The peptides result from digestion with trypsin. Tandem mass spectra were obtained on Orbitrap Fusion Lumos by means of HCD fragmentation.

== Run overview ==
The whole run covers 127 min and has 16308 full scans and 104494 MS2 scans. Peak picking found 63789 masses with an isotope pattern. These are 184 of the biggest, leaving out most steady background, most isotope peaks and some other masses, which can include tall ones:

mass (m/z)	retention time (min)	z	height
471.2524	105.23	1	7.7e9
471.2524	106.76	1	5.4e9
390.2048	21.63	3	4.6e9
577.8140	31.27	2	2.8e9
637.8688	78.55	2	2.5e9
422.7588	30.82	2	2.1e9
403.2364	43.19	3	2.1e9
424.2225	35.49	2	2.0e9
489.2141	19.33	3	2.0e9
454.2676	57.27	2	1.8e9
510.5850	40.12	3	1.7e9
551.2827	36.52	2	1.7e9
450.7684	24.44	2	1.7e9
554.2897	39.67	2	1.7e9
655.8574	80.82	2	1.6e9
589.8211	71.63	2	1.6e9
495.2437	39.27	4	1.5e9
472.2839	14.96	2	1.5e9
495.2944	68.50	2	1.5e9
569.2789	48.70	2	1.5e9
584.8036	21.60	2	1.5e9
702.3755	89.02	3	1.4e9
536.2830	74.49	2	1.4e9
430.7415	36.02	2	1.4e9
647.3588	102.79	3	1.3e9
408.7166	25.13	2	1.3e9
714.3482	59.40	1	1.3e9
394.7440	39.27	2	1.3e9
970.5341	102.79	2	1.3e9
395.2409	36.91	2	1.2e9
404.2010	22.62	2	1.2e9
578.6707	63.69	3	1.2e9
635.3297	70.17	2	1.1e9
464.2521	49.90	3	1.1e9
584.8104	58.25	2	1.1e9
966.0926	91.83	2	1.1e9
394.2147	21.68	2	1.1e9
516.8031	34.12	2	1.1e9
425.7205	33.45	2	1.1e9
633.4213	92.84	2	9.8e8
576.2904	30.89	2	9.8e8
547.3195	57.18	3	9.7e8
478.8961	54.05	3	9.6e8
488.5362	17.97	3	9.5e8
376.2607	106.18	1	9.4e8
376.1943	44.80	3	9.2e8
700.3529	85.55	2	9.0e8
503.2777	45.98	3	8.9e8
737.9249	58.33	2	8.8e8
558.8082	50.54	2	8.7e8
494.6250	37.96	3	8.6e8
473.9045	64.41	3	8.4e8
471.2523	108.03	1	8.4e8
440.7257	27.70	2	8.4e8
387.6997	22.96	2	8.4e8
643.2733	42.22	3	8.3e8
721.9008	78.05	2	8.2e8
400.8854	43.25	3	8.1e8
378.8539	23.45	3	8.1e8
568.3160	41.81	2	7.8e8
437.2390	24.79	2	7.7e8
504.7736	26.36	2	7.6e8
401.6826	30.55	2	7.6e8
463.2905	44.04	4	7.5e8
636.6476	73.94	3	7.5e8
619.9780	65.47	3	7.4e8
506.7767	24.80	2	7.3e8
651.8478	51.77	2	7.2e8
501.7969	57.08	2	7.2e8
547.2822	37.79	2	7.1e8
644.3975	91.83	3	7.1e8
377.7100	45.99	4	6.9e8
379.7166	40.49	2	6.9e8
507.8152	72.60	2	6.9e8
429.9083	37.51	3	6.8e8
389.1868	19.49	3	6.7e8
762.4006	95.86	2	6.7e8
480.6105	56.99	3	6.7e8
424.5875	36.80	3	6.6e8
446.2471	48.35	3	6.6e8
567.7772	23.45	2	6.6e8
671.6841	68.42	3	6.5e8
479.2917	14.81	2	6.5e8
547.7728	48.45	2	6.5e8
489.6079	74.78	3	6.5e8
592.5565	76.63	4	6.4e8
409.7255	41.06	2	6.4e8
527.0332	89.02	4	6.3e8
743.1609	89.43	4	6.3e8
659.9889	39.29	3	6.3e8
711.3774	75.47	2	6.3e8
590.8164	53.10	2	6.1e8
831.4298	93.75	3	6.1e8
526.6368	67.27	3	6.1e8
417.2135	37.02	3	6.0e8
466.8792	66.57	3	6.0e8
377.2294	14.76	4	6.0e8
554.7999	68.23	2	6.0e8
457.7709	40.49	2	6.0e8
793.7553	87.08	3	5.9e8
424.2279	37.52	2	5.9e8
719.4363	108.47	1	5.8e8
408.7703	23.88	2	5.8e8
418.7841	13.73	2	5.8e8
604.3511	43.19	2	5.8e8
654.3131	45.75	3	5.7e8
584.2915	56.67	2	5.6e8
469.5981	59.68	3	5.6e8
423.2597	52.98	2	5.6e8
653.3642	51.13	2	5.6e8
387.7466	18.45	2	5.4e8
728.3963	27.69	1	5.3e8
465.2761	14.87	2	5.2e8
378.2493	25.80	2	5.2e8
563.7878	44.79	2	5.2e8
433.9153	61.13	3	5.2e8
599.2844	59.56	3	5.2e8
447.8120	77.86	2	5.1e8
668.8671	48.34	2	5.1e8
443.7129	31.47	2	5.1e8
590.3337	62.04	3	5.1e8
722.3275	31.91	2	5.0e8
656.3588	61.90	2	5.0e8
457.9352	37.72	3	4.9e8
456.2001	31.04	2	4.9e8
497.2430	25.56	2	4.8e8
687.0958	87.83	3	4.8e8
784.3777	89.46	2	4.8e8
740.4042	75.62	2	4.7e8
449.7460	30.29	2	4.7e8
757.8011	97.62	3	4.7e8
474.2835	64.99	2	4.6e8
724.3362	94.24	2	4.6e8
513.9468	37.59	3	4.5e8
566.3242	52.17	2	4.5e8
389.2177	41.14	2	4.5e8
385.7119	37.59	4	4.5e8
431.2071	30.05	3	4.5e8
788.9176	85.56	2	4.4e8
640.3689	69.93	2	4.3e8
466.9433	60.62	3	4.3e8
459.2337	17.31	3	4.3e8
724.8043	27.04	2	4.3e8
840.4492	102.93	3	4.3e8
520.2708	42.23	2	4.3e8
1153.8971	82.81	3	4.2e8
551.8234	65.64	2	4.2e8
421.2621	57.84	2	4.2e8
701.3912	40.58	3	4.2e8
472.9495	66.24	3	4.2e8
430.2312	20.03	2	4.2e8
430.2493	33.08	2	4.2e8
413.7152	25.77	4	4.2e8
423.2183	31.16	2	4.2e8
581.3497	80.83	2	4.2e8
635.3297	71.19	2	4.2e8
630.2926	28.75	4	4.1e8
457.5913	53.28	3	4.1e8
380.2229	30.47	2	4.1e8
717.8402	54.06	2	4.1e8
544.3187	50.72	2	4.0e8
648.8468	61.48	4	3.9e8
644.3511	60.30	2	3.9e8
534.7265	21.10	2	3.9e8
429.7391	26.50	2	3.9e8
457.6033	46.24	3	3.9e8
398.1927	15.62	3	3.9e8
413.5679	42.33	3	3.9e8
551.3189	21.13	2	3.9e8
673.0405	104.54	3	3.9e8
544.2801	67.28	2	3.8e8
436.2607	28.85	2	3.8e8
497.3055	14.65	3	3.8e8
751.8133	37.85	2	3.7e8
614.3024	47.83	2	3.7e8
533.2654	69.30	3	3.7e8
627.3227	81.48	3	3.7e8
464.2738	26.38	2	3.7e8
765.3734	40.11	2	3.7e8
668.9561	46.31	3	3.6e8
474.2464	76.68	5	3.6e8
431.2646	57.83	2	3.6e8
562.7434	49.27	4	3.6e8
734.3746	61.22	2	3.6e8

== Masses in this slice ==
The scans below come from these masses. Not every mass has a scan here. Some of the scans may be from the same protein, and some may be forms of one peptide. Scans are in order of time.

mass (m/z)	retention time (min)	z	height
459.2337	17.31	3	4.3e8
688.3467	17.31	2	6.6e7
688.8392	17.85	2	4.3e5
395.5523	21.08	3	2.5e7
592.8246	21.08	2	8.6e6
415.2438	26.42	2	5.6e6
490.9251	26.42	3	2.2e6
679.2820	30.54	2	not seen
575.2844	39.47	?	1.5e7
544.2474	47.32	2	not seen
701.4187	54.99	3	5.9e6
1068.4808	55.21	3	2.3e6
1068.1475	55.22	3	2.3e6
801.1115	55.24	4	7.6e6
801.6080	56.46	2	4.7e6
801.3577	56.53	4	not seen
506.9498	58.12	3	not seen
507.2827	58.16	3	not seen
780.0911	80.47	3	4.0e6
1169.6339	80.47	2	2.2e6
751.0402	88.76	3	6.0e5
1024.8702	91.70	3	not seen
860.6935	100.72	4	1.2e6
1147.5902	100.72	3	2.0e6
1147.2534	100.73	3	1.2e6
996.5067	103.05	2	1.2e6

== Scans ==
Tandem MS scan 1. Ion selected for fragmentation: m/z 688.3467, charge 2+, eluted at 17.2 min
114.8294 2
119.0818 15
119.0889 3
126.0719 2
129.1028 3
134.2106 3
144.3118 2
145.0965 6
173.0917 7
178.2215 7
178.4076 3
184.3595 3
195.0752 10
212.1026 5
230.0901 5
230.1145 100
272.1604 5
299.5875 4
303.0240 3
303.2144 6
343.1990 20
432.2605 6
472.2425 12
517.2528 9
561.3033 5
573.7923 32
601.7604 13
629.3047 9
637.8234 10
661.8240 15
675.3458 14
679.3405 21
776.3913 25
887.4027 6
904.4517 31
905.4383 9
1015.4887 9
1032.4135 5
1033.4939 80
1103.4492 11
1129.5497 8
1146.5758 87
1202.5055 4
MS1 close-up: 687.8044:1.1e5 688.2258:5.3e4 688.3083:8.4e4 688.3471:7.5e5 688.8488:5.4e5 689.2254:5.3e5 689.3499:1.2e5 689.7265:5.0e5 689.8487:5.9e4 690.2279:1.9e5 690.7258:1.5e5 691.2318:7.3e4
Possible sequences:
#1 TQIEQTNEERK (confidence 0.99)
Labelled peaks:
303.21: y2
432.26: y3
561.30: y4
675.35: y5
776.39: y6
904.45: y7
1033.49: y8
517.25: y8^2
1146.58: y9
573.79: y9^2
637.82: y10^2
230.11: b2
343.20: b3
472.24: b4
129.10: y1-H2O
1015.49: y8-H2O
1129.55: y9-NH3
629.30: y10-NH3^2
212.10: b2-H2O
679.34: p-H2O^2

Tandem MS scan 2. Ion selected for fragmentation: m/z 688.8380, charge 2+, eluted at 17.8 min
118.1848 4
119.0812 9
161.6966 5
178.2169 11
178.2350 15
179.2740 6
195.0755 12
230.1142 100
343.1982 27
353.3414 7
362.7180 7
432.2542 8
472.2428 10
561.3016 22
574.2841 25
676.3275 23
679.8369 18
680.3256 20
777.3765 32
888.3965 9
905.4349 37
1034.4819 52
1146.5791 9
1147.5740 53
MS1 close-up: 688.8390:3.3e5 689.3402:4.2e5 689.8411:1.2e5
Relative to scan 1, this peptide measures about 0.98 Da heavier. The peaks in common include scan 1's b2, b3, b4, y3 and y4. Shifted by that mass, divided by the ion's charge: that scan's y5 to 676.33, y6 to 777.38, y7 to 905.43, y8 to 1034.48, y9^2 to 574.28.
Possible sequences:
#1 TQIEQTN(deam)EERK (confidence 0.99)
Labelled peaks:
432.25: y3
561.30: y4
676.33: y5
777.38: y6
905.43: y7
1034.48: y8
574.28: y9^2
230.11: b2
343.20: b3
472.24: b4
679.84: p-H2O^2
680.33: p-NH3^2

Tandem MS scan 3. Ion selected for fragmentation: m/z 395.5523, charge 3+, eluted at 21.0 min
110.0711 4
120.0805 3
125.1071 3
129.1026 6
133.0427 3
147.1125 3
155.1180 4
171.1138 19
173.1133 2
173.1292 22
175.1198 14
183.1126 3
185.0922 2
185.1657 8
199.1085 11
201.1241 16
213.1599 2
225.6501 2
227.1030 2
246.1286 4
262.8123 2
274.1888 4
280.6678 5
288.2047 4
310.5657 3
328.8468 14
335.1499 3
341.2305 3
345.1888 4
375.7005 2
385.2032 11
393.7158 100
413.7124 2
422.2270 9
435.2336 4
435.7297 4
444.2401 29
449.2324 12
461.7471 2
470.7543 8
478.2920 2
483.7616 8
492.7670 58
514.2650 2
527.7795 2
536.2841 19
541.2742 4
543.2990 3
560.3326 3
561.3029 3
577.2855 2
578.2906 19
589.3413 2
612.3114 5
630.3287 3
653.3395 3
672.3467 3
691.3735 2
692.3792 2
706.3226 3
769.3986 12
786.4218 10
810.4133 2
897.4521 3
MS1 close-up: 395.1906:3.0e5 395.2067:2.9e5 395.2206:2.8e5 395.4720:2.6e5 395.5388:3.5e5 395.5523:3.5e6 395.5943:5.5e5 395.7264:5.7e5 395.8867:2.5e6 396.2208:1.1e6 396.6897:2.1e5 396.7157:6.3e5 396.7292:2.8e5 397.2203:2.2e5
Possible sequences:
#1 LSPTPEQTRR (confidence 0.99)
Labelled peaks:
175.12: y1
560.33: y4
280.67: y4^2
345.19: y5^2
786.42: y6
393.72: y6^2
444.24: y7^2
492.77: y8^2
328.85: y8^3
536.28: y9^2
201.12: b2
543.30: y4-NH3
672.35: y5-NH3
769.40: y6-NH3
385.20: y6-NH3^2
435.23: y7-H2O^2
435.73: y7-NH3^2
483.76: y8-H2O^2
183.11: b2-H2O
173.13: a2
171.11: int PT-CO
185.09: int SP
199.11: int PT
227.10: int PE
612.31: int PEQTR

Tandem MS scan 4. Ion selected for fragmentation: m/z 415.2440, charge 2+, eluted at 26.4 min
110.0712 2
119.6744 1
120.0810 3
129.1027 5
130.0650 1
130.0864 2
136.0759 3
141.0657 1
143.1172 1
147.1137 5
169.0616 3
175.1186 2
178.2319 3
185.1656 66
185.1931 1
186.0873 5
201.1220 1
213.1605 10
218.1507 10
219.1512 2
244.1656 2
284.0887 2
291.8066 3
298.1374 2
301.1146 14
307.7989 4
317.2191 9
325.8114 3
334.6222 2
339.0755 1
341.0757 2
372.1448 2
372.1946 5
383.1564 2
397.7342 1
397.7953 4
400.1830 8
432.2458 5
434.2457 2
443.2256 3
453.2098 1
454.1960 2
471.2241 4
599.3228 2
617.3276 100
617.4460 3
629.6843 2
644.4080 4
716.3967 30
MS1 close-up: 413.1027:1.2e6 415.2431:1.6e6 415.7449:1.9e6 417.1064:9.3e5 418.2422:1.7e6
Possible sequences:
#1 LVGQDVAK (confidence 0.99)
Labelled peaks:
147.11: y1
218.15: y2
317.22: y3
432.25: y4
617.33: y6
716.40: y7
213.16: b2
129.10: y1-H2O
130.09: y1-NH3
201.12: y2-NH3
599.32: y6-H2O
185.17: a2
186.09: int GQ
301.11: int GQD
400.18: int VGQD

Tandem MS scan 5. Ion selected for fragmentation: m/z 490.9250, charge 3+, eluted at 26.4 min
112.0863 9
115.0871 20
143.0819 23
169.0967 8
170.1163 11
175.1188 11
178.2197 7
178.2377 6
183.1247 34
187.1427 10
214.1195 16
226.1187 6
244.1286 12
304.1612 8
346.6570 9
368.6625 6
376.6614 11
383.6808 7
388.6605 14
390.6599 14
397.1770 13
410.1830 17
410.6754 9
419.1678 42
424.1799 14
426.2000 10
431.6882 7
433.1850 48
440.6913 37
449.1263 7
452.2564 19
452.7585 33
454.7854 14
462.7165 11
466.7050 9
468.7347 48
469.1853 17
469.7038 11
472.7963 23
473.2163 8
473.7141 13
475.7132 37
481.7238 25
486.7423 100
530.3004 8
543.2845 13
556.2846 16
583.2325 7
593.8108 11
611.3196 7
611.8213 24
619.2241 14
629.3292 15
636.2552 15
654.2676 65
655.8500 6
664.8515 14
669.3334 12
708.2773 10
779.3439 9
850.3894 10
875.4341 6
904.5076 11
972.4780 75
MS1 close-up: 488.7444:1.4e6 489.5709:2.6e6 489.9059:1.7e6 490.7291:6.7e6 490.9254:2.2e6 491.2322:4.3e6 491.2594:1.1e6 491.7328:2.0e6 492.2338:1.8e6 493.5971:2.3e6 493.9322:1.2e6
Possible sequences:
#1 AAAATLPANEKEER (confidence 0.99)
Labelled peaks:
175.12: y1
304.16: y2
875.43: y7
972.48: y8
486.74: y8^2
543.28: y9^2
593.81: y10^2
629.33: y11^2
664.85: y12^2
143.08: b2
214.12: b3
655.85: y12-H2O^2
115.09: a2
226.12: int AAT-H2O
244.13: int AAT
112.09: R-NH3 immonium

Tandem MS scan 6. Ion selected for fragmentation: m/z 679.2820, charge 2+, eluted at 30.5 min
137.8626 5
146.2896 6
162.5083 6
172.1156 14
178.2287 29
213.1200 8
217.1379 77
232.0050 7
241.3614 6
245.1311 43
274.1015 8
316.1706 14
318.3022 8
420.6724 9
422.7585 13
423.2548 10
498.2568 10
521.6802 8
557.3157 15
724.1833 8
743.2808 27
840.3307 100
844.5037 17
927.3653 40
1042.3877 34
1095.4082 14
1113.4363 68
Possible sequences:
#1 MLADSPPQDHSC(cam) (confidence 0.90)
Labelled peaks:
743.28: y6
840.33: y7
420.67: y7^2
927.37: y8
1042.39: y9
1113.44: y10
245.13: b2
316.17: b3
1095.41: y10-H2O
217.14: a2

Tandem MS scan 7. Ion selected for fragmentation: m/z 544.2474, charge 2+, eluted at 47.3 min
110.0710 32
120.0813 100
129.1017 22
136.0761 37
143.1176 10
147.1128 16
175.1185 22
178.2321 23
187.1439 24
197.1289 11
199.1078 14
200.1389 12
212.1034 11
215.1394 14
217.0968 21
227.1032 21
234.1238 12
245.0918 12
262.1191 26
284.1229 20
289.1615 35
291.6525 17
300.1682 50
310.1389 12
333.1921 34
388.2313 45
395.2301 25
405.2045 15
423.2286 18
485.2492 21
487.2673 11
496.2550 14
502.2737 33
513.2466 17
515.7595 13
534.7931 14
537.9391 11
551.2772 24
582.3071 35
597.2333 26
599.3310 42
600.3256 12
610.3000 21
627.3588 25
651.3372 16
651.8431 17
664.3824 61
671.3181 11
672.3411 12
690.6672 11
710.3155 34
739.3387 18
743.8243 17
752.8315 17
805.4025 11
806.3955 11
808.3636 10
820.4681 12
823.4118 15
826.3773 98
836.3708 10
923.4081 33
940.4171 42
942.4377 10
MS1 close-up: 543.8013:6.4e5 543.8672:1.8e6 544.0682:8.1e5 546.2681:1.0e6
Possible sequences:
#1 FNSENYWK (confidence 0.99)
Labelled peaks:
147.11: y1
333.19: y2
496.26: y3
610.30: y4
739.34: y5
826.38: y6
940.42: y7
262.12: b2
129.10: y1-H2O
808.36: y6-H2O
245.09: b2-NH3
234.12: a2
120.08: F immonium
136.08: Y immonium

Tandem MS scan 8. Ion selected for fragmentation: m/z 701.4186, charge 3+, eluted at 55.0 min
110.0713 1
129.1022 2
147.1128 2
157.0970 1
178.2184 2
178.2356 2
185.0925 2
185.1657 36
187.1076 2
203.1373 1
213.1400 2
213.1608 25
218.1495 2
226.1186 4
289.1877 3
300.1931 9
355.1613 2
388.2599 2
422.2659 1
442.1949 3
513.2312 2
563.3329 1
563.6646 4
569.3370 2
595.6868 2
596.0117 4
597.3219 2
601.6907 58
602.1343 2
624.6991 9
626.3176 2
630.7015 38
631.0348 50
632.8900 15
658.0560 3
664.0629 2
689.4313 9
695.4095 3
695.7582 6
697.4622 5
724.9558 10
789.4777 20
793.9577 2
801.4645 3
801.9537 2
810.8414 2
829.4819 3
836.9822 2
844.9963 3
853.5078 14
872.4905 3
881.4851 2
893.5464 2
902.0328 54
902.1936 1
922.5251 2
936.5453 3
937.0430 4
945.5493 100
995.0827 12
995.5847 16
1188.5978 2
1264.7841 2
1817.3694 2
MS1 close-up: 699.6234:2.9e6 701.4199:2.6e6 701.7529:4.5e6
Possible sequences:
#1 IVSPQEALPGRKEPLVVAAK (confidence 0.99)
Labelled peaks:
147.11: y1
218.15: y2
289.19: y3
388.26: y4
697.46: y7
1264.78: y12
632.89: y12^2
689.43: y13^2
724.96: y14^2
789.48: y15^2
853.51: y16^2
902.03: y17^2
601.69: y17^3
945.55: y18^2
630.70: y18^3
995.08: y19^2
213.16: b2
300.19: b3
129.10: y1-H2O
845.00: y16-NH3^2
936.55: y18-H2O^2
937.04: y18-NH3^2
185.17: a2
695.41: p-H2O^3
157.10: int SP-CO
185.09: int SP
187.11: int VS
226.12: int PQ
355.16: int PQE
442.19: int SPQE
631.03: y18^3 iso1
995.58: y19^2 iso1

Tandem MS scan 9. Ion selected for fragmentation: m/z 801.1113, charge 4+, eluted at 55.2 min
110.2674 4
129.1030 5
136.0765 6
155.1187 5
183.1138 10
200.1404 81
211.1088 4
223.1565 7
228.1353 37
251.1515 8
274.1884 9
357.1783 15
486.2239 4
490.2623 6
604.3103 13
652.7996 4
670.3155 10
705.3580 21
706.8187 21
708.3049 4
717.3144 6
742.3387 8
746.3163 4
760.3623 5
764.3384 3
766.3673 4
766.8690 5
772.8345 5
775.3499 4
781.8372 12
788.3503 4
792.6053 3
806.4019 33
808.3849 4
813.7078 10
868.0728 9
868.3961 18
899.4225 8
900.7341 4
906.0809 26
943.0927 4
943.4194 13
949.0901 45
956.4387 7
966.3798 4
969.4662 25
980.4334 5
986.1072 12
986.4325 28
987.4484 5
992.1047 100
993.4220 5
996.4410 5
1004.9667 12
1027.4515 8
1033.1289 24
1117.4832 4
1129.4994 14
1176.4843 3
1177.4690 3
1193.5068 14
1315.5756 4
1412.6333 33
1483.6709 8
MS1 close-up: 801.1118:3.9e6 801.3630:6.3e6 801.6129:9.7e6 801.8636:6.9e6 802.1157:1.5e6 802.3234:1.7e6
Possible sequences:
#1 NLEENYC(cam)RNPNGEKAPWC(cam)YTTNSEVR (confidence 0.99)
Labelled peaks:
274.19: y2
490.26: y4
604.31: y5
705.36: y6
806.40: y7
969.47: y8
1129.50: y9
1315.58: y10
1412.63: y11
706.82: y11^2
1483.67: y12
742.34: y12^2
899.42: y15^2
956.44: y16^2
1004.97: y17^2
670.32: y17^3
760.36: y19^3
813.71: y20^3
906.08: y22^3
949.09: y23^3
992.10: y24^3
228.14: b2
357.18: b3
486.22: b4
1193.51: b9
211.11: b2-NH3
1176.48: b9-NH3
200.14: a2
136.08: Y immonium

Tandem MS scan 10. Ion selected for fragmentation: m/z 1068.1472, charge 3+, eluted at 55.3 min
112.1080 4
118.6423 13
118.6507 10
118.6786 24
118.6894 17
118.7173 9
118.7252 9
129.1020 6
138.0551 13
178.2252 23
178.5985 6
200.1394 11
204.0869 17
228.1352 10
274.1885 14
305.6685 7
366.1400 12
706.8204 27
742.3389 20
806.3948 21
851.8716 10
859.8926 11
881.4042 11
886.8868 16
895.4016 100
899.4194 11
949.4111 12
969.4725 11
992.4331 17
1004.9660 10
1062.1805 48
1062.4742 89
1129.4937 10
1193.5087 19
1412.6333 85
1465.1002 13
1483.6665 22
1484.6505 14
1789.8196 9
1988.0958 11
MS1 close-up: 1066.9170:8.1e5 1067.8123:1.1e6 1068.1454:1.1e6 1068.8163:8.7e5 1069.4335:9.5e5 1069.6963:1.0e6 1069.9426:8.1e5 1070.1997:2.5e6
Possible sequences:
#1 NLEENYC(cam)RNPNGEKAPWC(cam)YTTNSEVR picked at isotope +1 (confidence 0.90)
Labelled peaks:
274.19: y2
806.39: y7
969.47: y8
1129.49: y9
1412.63: y11
706.82: y11^2
1483.67: y12
742.34: y12^2
899.42: y15^2
1004.97: y17^2
228.14: b2
1193.51: b9
859.89: b14^2
1789.82: b15
895.40: b15^2
886.89: b15-NH3^2
200.14: a2

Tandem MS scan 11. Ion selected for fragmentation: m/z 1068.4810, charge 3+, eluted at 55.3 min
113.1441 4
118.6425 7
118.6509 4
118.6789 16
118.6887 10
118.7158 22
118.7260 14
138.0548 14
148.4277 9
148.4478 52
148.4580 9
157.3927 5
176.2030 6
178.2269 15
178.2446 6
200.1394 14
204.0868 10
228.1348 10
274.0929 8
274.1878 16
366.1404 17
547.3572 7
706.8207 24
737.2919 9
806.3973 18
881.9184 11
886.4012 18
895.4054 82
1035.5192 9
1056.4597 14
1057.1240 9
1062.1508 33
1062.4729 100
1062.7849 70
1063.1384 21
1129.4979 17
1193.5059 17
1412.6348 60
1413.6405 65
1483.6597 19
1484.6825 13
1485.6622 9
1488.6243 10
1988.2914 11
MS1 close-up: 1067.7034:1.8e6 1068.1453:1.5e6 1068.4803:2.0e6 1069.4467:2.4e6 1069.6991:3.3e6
Possible sequences:
#1 NLEENYC(cam)RNPNGEKAPWC(cam)YTTNSEVR picked at isotope +2 (confidence 0.90)
Labelled peaks:
274.19: y2
806.40: y7
1129.50: y9
1412.63: y11
706.82: y11^2
1483.66: y12
228.13: b2
1193.51: b9
895.41: b15^2
886.40: b15-H2O^2
200.14: a2
1062.15: p-NH3^3
1413.64: y11 iso1

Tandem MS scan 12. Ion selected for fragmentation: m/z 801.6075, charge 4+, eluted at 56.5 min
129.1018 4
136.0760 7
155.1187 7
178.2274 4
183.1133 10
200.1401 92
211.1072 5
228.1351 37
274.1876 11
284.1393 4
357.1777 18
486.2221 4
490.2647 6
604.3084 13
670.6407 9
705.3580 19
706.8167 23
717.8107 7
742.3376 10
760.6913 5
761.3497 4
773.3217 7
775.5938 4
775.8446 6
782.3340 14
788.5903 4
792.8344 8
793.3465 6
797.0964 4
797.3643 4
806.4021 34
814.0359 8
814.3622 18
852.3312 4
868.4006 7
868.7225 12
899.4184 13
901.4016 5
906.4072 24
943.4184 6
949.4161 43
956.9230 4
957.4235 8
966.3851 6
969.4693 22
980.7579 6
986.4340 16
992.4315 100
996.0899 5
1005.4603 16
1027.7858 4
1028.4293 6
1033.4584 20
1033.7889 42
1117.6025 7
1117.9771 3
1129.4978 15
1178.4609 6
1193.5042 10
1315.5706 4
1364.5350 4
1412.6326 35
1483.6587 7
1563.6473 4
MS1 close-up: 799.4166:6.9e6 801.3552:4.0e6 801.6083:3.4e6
Possible sequences:
#1 NLEENYC(cam)RNPN(deam)GEKAPWC(cam)YTTNSEVR picked at isotope +1 (confidence 0.90)
Labelled peaks:
274.19: y2
490.26: y4
604.31: y5
705.36: y6
806.40: y7
969.47: y8
1129.50: y9
1315.57: y10
1412.63: y11
706.82: y11^2
1483.66: y12
742.34: y12^2
899.42: y15^2
956.92: y16^2
1005.46: y17^2
670.64: y17^3
760.69: y19^3
814.04: y20^3
906.41: y22^3
949.42: y23^3
992.43: y24^3
228.14: b2
357.18: b3
486.22: b4
1193.50: b9
211.11: b2-NH3
200.14: a2
797.10: p-NH3^4
284.14: int PW
136.08: Y immonium
957.42: y16^2 iso1

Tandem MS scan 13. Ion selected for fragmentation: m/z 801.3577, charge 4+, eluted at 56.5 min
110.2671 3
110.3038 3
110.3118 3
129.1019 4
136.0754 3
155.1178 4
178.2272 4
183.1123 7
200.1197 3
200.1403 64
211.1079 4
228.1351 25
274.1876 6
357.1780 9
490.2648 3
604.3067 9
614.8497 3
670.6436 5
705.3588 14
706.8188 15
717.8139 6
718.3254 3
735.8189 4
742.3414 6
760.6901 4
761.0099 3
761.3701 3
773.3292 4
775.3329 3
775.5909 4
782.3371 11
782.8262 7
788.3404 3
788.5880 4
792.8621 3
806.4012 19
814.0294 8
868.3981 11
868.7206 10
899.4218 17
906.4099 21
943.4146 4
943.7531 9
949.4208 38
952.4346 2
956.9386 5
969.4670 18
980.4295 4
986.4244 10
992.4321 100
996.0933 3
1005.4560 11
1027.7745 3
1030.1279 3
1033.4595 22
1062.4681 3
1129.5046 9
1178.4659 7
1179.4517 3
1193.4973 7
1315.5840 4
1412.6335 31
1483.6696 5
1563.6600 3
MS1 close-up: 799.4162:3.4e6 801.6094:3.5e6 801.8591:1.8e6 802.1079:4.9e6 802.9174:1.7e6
Compared with scan 9, the neutral mass is about 0.99 Da heavier. Recurring here: scan 9's y8, y9, y10, y11, y11^2, y12, y12^2 and y15^2. Moved by the same mass, divided by the ion's charge: that scan's y16^2 to 956.94, y17^2 to 1005.46, y17^3 to 670.64, y19^3 to 760.69, y20^3 to 814.03.
Possible sequences:
#1 NLEENYC(cam)RNPN(deam)GEKAPWC(cam)YTTNSEVR (confidence 0.98)
Labelled peaks:
274.19: y2
490.26: y4
604.31: y5
705.36: y6
806.40: y7
969.47: y8
1129.50: y9
1315.58: y10
1412.63: y11
706.82: y11^2
1483.67: y12
742.34: y12^2
899.42: y15^2
956.94: y16^2
1005.46: y17^2
670.64: y17^3
1062.47: y18^2
760.69: y19^3
814.03: y20^3
868.40: y21^3
906.41: y22^3
949.42: y23^3
992.43: y24^3
1030.13: y25^3
228.14: b2
357.18: b3
1193.50: b9
952.43: y8-NH3
211.11: b2-NH3
200.14: a2
136.08: Y immonium

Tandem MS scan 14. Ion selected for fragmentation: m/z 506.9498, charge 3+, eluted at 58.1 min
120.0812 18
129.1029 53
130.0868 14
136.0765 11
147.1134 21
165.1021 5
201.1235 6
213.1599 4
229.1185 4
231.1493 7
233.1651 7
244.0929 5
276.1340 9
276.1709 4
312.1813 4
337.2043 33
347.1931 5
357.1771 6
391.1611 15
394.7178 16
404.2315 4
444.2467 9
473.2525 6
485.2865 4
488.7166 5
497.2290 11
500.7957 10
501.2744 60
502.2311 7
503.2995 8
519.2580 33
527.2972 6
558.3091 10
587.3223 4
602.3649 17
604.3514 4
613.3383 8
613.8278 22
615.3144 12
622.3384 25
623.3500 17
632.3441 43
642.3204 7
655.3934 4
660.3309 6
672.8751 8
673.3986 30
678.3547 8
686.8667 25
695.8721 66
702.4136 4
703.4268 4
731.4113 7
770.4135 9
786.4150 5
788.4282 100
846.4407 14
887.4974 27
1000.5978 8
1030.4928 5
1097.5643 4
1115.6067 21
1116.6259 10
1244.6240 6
Possible sequences:
#1 KFQDLVDAVRAEK (confidence 0.99)
Labelled peaks:
147.11: y1
347.19: y3
503.30: y4
602.36: y5
673.40: y6
337.20: y6^2
788.43: y7
394.72: y7^2
887.50: y8
444.25: y8^2
500.80: y9^2
1115.61: y10
558.31: y10^2
695.87: y12^2
276.17: b2
404.23: b3
519.26: b4
632.34: b5
731.41: b6
846.44: b7
622.34: b11^2
686.87: b12^2
129.10: y1-H2O
130.09: y1-NH3
485.29: y4-H2O
655.39: y6-H2O
770.41: y7-H2O
502.23: b4-NH3
615.31: b5-NH3
613.34: b11-H2O^2
613.83: b11-NH3^2
678.35: b12-NH3^2
604.35: a5
501.27: p-NH3^3
201.12: int DL-CO
213.16: int LV
229.12: int DL
244.09: int QD
276.13: int FQ
357.18: int QDL
391.16: int FQD
120.08: F immonium

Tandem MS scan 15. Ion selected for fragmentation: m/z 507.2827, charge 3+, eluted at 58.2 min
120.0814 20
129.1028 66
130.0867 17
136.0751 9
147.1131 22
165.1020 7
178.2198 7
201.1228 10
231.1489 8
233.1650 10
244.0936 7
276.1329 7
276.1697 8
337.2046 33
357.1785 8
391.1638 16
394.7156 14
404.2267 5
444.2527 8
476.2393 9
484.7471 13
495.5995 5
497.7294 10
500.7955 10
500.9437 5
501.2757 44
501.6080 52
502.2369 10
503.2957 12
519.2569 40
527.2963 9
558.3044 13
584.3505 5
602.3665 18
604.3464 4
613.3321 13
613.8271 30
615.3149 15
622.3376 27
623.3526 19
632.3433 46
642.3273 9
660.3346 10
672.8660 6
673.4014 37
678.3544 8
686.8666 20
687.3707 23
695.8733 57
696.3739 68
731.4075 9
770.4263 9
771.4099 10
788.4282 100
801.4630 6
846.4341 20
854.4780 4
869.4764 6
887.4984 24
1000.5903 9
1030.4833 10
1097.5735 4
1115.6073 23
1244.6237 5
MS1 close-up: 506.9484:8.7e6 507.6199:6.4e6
Possible sequences:
#1 KFQDLVDAVRAEK picked at isotope +1 (confidence 0.99)
Labelled peaks:
147.11: y1
503.30: y4
602.37: y5
673.40: y6
337.20: y6^2
788.43: y7
394.72: y7^2
887.50: y8
444.25: y8^2
1000.59: y9
500.80: y9^2
1115.61: y10
558.30: y10^2
695.87: y12^2
276.17: b2
404.23: b3
519.26: b4
632.34: b5
731.41: b6
846.43: b7
622.34: b11^2
686.87: b12^2
129.10: y1-H2O
130.09: y1-NH3
584.35: y5-H2O
770.43: y7-H2O
771.41: y7-NH3
869.48: y8-H2O
502.24: b4-NH3
615.31: b5-NH3
613.33: b11-H2O^2
613.83: b11-NH3^2
678.35: b12-NH3^2
604.35: a5
500.94: p-H2O^3
501.28: p-NH3^3
244.09: int QD
276.13: int FQ
357.18: int QDL
391.16: int FQD
120.08: F immonium
501.61: p-NH3^3 iso1
687.37: b12^2 iso1
696.37: y12^2 iso1

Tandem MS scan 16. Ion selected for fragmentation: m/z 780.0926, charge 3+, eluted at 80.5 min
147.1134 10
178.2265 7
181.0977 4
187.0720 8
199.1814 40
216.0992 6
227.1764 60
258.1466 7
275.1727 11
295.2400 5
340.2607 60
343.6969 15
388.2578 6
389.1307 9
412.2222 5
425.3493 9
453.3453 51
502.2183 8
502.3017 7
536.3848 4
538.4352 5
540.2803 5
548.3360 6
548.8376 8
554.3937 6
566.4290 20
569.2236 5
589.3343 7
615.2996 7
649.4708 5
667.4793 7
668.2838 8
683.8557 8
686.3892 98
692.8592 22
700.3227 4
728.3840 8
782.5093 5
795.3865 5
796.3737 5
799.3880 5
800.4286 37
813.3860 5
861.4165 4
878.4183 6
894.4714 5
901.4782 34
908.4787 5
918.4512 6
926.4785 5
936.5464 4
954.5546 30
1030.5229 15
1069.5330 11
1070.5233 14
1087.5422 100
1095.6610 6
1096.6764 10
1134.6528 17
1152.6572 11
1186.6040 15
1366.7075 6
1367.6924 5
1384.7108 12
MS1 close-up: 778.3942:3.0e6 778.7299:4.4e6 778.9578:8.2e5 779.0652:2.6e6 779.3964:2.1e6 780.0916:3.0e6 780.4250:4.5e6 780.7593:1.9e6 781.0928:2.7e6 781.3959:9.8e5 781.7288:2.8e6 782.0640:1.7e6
Possible sequences:
#1 LIILLTDGDPTVGETNPSNIQK (confidence 0.99)
Labelled peaks:
147.11: y1
275.17: y2
388.26: y3
502.30: y4
589.33: y5
686.39: y6
343.70: y6^2
800.43: y7
901.48: y8
1030.52: y9
1087.54: y10
1186.60: y11
1384.71: y13
692.86: y13^2
227.18: b2
340.26: b3
453.35: b4
566.43: b5
667.48: b6
782.51: b7
954.55: b9
1152.66: b11
258.15: y2-NH3
1069.53: y10-H2O
1070.52: y10-NH3
1366.71: y13-H2O
1367.69: y13-NH3
683.86: y13-H2O^2
649.47: b6-H2O
936.55: b9-H2O
1134.65: b11-H2O
199.18: a2
425.35: a4
538.44: a5
187.07: int GE
216.10: int TN
389.13: int TDGD
412.22: int PSNI
540.28: int PSNIQ

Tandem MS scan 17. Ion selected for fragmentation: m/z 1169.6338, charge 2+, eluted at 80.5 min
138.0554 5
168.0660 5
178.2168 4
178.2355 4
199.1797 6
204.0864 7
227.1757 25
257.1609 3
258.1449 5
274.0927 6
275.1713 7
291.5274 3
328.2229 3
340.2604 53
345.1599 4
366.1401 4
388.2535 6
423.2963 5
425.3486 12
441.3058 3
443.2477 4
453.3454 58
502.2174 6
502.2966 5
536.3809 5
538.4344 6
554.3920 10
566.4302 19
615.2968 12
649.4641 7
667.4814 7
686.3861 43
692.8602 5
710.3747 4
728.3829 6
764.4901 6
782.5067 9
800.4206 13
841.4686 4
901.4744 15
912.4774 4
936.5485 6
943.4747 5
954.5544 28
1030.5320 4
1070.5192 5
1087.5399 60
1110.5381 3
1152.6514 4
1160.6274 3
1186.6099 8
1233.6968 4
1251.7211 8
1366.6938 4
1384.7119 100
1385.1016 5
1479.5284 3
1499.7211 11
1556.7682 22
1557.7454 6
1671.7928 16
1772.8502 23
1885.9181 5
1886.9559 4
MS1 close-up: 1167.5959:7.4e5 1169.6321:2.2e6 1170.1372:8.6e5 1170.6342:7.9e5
The same neutral mass as scan 16, in a different charge state and at about the same time. The peaks in common include that scan's y6, y7, y8, y9, y10, y11, y13 and y13^2.
Possible sequences:
#1 LIILLTDGDPTVGETNPSNIQK (confidence 0.99)
Labelled peaks:
275.17: y2
388.25: y3
502.30: y4
686.39: y6
800.42: y7
901.47: y8
1030.53: y9
1087.54: y10
1186.61: y11
1384.71: y13
692.86: y13^2
1499.72: y14
1556.77: y15
1671.79: y16
1772.85: y17
1885.92: y18
943.47: y18^2
227.18: b2
340.26: b3
453.35: b4
566.43: b5
667.48: b6
782.51: b7
954.55: b9
1152.65: b11
1251.72: b12
257.16: y2-H2O
258.14: y2-NH3
1070.52: y10-NH3
1366.69: y13-H2O
649.46: b6-H2O
764.49: b7-H2O
936.55: b9-H2O
1233.70: b12-H2O
199.18: a2
425.35: a4
538.43: a5
1160.63: p-H2O^2
328.22: int LLT
441.31: int ILLT

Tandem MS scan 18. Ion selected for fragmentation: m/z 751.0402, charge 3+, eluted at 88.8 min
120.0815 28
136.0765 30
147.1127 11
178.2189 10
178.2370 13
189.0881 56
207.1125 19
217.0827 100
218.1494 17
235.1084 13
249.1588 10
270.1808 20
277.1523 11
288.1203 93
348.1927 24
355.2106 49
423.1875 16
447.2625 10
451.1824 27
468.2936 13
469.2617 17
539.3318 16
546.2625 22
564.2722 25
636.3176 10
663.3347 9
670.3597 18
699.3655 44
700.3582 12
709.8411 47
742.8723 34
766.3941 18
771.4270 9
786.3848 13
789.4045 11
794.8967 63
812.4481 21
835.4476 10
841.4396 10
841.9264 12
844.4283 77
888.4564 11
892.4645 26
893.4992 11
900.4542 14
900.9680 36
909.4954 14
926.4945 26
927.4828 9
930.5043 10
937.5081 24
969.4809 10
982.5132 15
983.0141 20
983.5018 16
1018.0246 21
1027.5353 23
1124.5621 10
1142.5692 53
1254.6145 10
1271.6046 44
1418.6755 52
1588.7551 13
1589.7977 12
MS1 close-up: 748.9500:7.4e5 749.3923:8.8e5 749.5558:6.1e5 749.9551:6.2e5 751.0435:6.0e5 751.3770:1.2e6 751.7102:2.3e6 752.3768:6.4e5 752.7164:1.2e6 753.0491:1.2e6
Possible sequences:
#1 SEAYLVGLFEDTNLC(cam)AIHAK (confidence 0.99)
Labelled peaks:
147.11: y1
218.15: y2
355.21: y3
468.29: y4
539.33: y5
699.37: y6
812.45: y7
926.49: y8
1027.54: y9
1142.57: y10
1271.60: y11
636.32: y11^2
1418.68: y12
709.84: y12^2
766.39: y13^2
1588.76: y14
794.90: y14^2
844.43: y15^2
900.97: y16^2
982.51: y17^2
1018.02: y18^2
217.08: b2
288.12: b3
451.18: b4
564.27: b5
663.33: b6
1124.56: y10-H2O
786.38: y14-NH3^2
892.46: y16-NH3^2
546.26: b5-H2O
189.09: a2
423.19: a4
207.11: int AY-CO
235.11: int AY
270.18: int LVG
348.19: int AYL
447.26: int AYLV
120.08: F immonium
136.08: Y immonium
983.01: y17^2 iso1

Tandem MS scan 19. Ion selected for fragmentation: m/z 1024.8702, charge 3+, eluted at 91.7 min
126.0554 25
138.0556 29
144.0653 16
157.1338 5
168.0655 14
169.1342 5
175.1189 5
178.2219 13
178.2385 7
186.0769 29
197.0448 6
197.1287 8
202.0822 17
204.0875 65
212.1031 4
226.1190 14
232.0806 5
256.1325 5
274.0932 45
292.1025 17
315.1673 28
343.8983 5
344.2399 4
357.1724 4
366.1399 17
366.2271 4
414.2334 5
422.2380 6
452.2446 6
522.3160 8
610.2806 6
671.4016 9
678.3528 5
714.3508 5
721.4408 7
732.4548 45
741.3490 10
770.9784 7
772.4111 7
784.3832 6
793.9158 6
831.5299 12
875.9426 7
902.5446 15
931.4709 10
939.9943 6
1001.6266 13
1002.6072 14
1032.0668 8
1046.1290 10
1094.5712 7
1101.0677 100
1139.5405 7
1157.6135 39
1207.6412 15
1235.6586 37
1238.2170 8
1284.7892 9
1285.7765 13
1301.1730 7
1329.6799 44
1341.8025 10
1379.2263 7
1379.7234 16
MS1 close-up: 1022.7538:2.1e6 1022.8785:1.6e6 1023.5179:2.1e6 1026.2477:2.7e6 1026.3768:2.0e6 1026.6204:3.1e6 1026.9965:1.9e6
Possible sequences:
#1 SNLVGMGVIPLEYLPGENADTLGLTGRER picked at isotope +1 (confidence 0.90)
Labelled peaks:
175.12: y1
931.47: y17^2
1101.07: y20^2
1157.61: y21^2
1235.66: y23^2
1301.17: y24^2
1329.68: y25^2
1379.23: y26^2
202.08: b2
315.17: b3
414.23: b4
784.38: y15-H2O^2
741.35: b8-NH3
1379.72: y26^2 iso1

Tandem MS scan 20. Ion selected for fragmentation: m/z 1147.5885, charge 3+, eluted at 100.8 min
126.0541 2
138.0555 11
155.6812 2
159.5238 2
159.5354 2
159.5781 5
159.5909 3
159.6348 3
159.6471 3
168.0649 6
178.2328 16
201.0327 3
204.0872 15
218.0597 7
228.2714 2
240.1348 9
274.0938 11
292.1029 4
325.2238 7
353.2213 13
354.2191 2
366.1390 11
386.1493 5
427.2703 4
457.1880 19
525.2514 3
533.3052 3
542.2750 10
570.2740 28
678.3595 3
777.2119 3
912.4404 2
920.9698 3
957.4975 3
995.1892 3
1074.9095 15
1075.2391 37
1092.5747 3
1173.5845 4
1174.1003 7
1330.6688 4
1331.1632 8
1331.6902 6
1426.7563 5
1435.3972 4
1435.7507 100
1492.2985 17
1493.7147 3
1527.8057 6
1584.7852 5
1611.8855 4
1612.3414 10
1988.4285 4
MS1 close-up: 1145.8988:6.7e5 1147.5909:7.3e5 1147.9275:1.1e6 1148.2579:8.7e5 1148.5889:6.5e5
Possible sequences:
#1 GC(cam)PAALPLSNLYETLGVVGATTTQLYTDRTEK picked at isotope +1 (confidence 0.90)
Labelled peaks:
533.31: y4
912.44: y7
1584.79: y14
1173.58: y21^2
1330.67: y24^2
1435.75: y26^2
1492.30: y27^2
1527.81: y28^2
1074.91: y30^3
218.06: b2
386.15: b4
457.19: b5
570.27: b6
1426.76: y26-H2O^2
542.28: a6
240.13: int PAA
353.22: int PAAL
1075.24: y30^3 iso1
1331.16: y24^2 iso1

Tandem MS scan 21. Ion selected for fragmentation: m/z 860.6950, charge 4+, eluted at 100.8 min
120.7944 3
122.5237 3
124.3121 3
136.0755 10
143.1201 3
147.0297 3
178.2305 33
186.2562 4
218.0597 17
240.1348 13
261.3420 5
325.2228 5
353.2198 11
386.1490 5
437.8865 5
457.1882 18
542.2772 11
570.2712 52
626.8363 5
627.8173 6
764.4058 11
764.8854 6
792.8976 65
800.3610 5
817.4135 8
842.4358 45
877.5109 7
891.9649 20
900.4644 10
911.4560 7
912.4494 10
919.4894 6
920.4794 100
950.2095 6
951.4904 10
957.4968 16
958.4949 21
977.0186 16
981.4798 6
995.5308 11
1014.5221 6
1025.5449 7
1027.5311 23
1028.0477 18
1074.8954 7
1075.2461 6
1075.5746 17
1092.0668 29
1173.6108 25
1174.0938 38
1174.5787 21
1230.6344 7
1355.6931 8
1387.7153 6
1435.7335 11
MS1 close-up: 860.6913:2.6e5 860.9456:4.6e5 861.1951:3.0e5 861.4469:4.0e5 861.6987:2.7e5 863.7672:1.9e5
Possible sequences:
#1 GC(cam)PAALPLSNLYETLGVVGATTTQLYTDRTEK (confidence 0.99)
Labelled peaks:
912.45: y7
1025.54: y8
627.82: y10^2
1355.69: y11
792.90: y14^2
842.44: y15^2
891.96: y16^2
920.48: y17^2
977.02: y18^2
1027.53: y19^2
1092.07: y20^2
1173.61: y21^2
1435.73: y26^2
957.50: y26^3
1074.90: y30^3
218.06: b2
386.15: b4
457.19: b5
570.27: b6
981.48: b10
911.46: y17-H2O^2
542.28: a6
240.13: int PAA
353.22: int PAAL
136.08: Y immonium

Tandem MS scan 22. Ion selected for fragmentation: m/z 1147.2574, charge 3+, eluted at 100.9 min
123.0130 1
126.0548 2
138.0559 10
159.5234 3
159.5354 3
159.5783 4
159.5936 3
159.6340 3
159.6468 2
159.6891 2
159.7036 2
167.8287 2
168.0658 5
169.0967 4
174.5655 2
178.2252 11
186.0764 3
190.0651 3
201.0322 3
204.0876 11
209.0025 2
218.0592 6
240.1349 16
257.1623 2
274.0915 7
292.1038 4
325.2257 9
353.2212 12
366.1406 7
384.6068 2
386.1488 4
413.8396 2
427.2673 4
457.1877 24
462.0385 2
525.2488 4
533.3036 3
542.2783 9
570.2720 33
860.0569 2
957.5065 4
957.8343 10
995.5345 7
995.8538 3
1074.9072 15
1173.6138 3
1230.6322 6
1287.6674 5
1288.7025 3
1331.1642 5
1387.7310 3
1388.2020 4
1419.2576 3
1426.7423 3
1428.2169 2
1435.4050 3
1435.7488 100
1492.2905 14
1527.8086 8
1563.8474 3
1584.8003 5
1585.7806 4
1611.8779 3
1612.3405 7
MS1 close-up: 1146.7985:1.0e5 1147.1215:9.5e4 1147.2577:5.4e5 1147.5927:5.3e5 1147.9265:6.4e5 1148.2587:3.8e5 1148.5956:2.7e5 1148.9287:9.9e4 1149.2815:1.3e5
Same neutral mass as scan 21, in a different charge state and at about the same time. The peaks in common include that scan's b2, b4, b5, b6, y21^2, y26^2 and y30^3.
Possible sequences:
#1 GC(cam)PAALPLSNLYETLGVVGATTTQLYTDRTEK (confidence 0.60)
Labelled peaks:
533.30: y4
1584.80: y14
1173.61: y21^2
1435.75: y26^2
1492.29: y27^2
1527.81: y28^2
1611.88: y30^2
1074.91: y30^3
218.06: b2
386.15: b4
457.19: b5
570.27: b6
1426.74: y26-H2O^2
190.07: a2
542.28: a6
169.10: int PA
240.13: int PAA
353.22: int PAAL

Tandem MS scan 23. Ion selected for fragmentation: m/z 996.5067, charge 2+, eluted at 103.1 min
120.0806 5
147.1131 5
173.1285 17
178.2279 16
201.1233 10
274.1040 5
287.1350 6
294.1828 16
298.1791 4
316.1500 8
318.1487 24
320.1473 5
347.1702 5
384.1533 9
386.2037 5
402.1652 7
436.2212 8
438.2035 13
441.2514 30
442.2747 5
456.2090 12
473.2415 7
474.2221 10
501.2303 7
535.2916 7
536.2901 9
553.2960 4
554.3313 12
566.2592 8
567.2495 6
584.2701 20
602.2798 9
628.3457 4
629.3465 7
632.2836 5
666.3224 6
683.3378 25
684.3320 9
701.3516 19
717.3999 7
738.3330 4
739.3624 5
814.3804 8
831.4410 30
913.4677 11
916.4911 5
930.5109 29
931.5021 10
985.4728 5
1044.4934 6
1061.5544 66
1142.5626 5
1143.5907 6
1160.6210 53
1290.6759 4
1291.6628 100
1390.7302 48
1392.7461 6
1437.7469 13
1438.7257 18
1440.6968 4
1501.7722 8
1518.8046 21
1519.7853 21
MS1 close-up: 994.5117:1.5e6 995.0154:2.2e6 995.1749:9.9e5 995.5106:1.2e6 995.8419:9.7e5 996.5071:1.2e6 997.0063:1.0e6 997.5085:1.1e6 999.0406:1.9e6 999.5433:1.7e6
Possible sequences:
#1 SLDGTQVMVMVNYIFFK (confidence 0.99)
Labelled peaks:
147.11: y1
294.18: y2
441.25: y3
554.33: y4
717.40: y5
831.44: y6
930.51: y7
1061.55: y8
1160.62: y9
1291.66: y10
1390.73: y11
1518.80: y12
201.12: b2
316.15: b3
474.22: b5
602.28: b6
701.35: b7
1143.59: y9-NH3
1501.77: y12-NH3
456.21: b5-H2O
584.27: b6-H2O
683.34: b7-H2O
814.38: b8-H2O
1044.49: b10-H2O
173.13: a2
274.10: int DGT
287.14: int GTQ
386.20: int GTQV
402.17: int DGTQ
120.08: F immonium

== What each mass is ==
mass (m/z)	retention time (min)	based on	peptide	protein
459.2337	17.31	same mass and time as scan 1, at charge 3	TQIEQTNEERK	-
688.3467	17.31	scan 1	TQIEQTNEERK	-
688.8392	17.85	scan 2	TQIEQTN(deam)EERK	-
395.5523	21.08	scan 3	LSPTPEQTRR	-
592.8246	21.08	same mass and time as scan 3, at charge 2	LSPTPEQTRR	-
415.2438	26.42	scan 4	LVGQDVAK	-
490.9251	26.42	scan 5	AAAATLPANEKEER	-
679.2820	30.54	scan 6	MLADSPPQDHSC(cam)	-
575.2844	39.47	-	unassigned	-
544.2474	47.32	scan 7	FNSENYWK	-
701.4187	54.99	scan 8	IVSPQEALPGRKEPLVVAAK	-
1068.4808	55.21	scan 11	NLEENYC(cam)RNPNGEKAPWC(cam)YTTNSEVR picked at isotope +2	-
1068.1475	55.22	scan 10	NLEENYC(cam)RNPNGEKAPWC(cam)YTTNSEVR picked at isotope +1	-
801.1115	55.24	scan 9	NLEENYC(cam)RNPNGEKAPWC(cam)YTTNSEVR	-
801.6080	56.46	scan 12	NLEENYC(cam)RNPN(deam)GEKAPWC(cam)YTTNSEVR picked at isotope +1	-
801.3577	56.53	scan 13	NLEENYC(cam)RNPN(deam)GEKAPWC(cam)YTTNSEVR	-
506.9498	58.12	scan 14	KFQDLVDAVRAEK	-
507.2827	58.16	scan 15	KFQDLVDAVRAEK picked at isotope +1	-
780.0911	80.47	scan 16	LIILLTDGDPTVGETNPSNIQK	-
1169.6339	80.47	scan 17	LIILLTDGDPTVGETNPSNIQK	-
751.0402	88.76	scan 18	SEAYLVGLFEDTNLC(cam)AIHAK	H3c2 (or a close relative)
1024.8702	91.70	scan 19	SNLVGMGVIPLEYLPGENADTLGLTGRER picked at isotope +1	-
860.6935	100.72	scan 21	GC(cam)PAALPLSNLYETLGVVGATTTQLYTDRTEK	-
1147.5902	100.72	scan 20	GC(cam)PAALPLSNLYETLGVVGATTTQLYTDRTEK picked at isotope +1	-
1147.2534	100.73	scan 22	GC(cam)PAALPLSNLYETLGVVGATTTQLYTDRTEK (uncertain)	-
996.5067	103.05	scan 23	SLDGTQVMVMVNYIFFK	-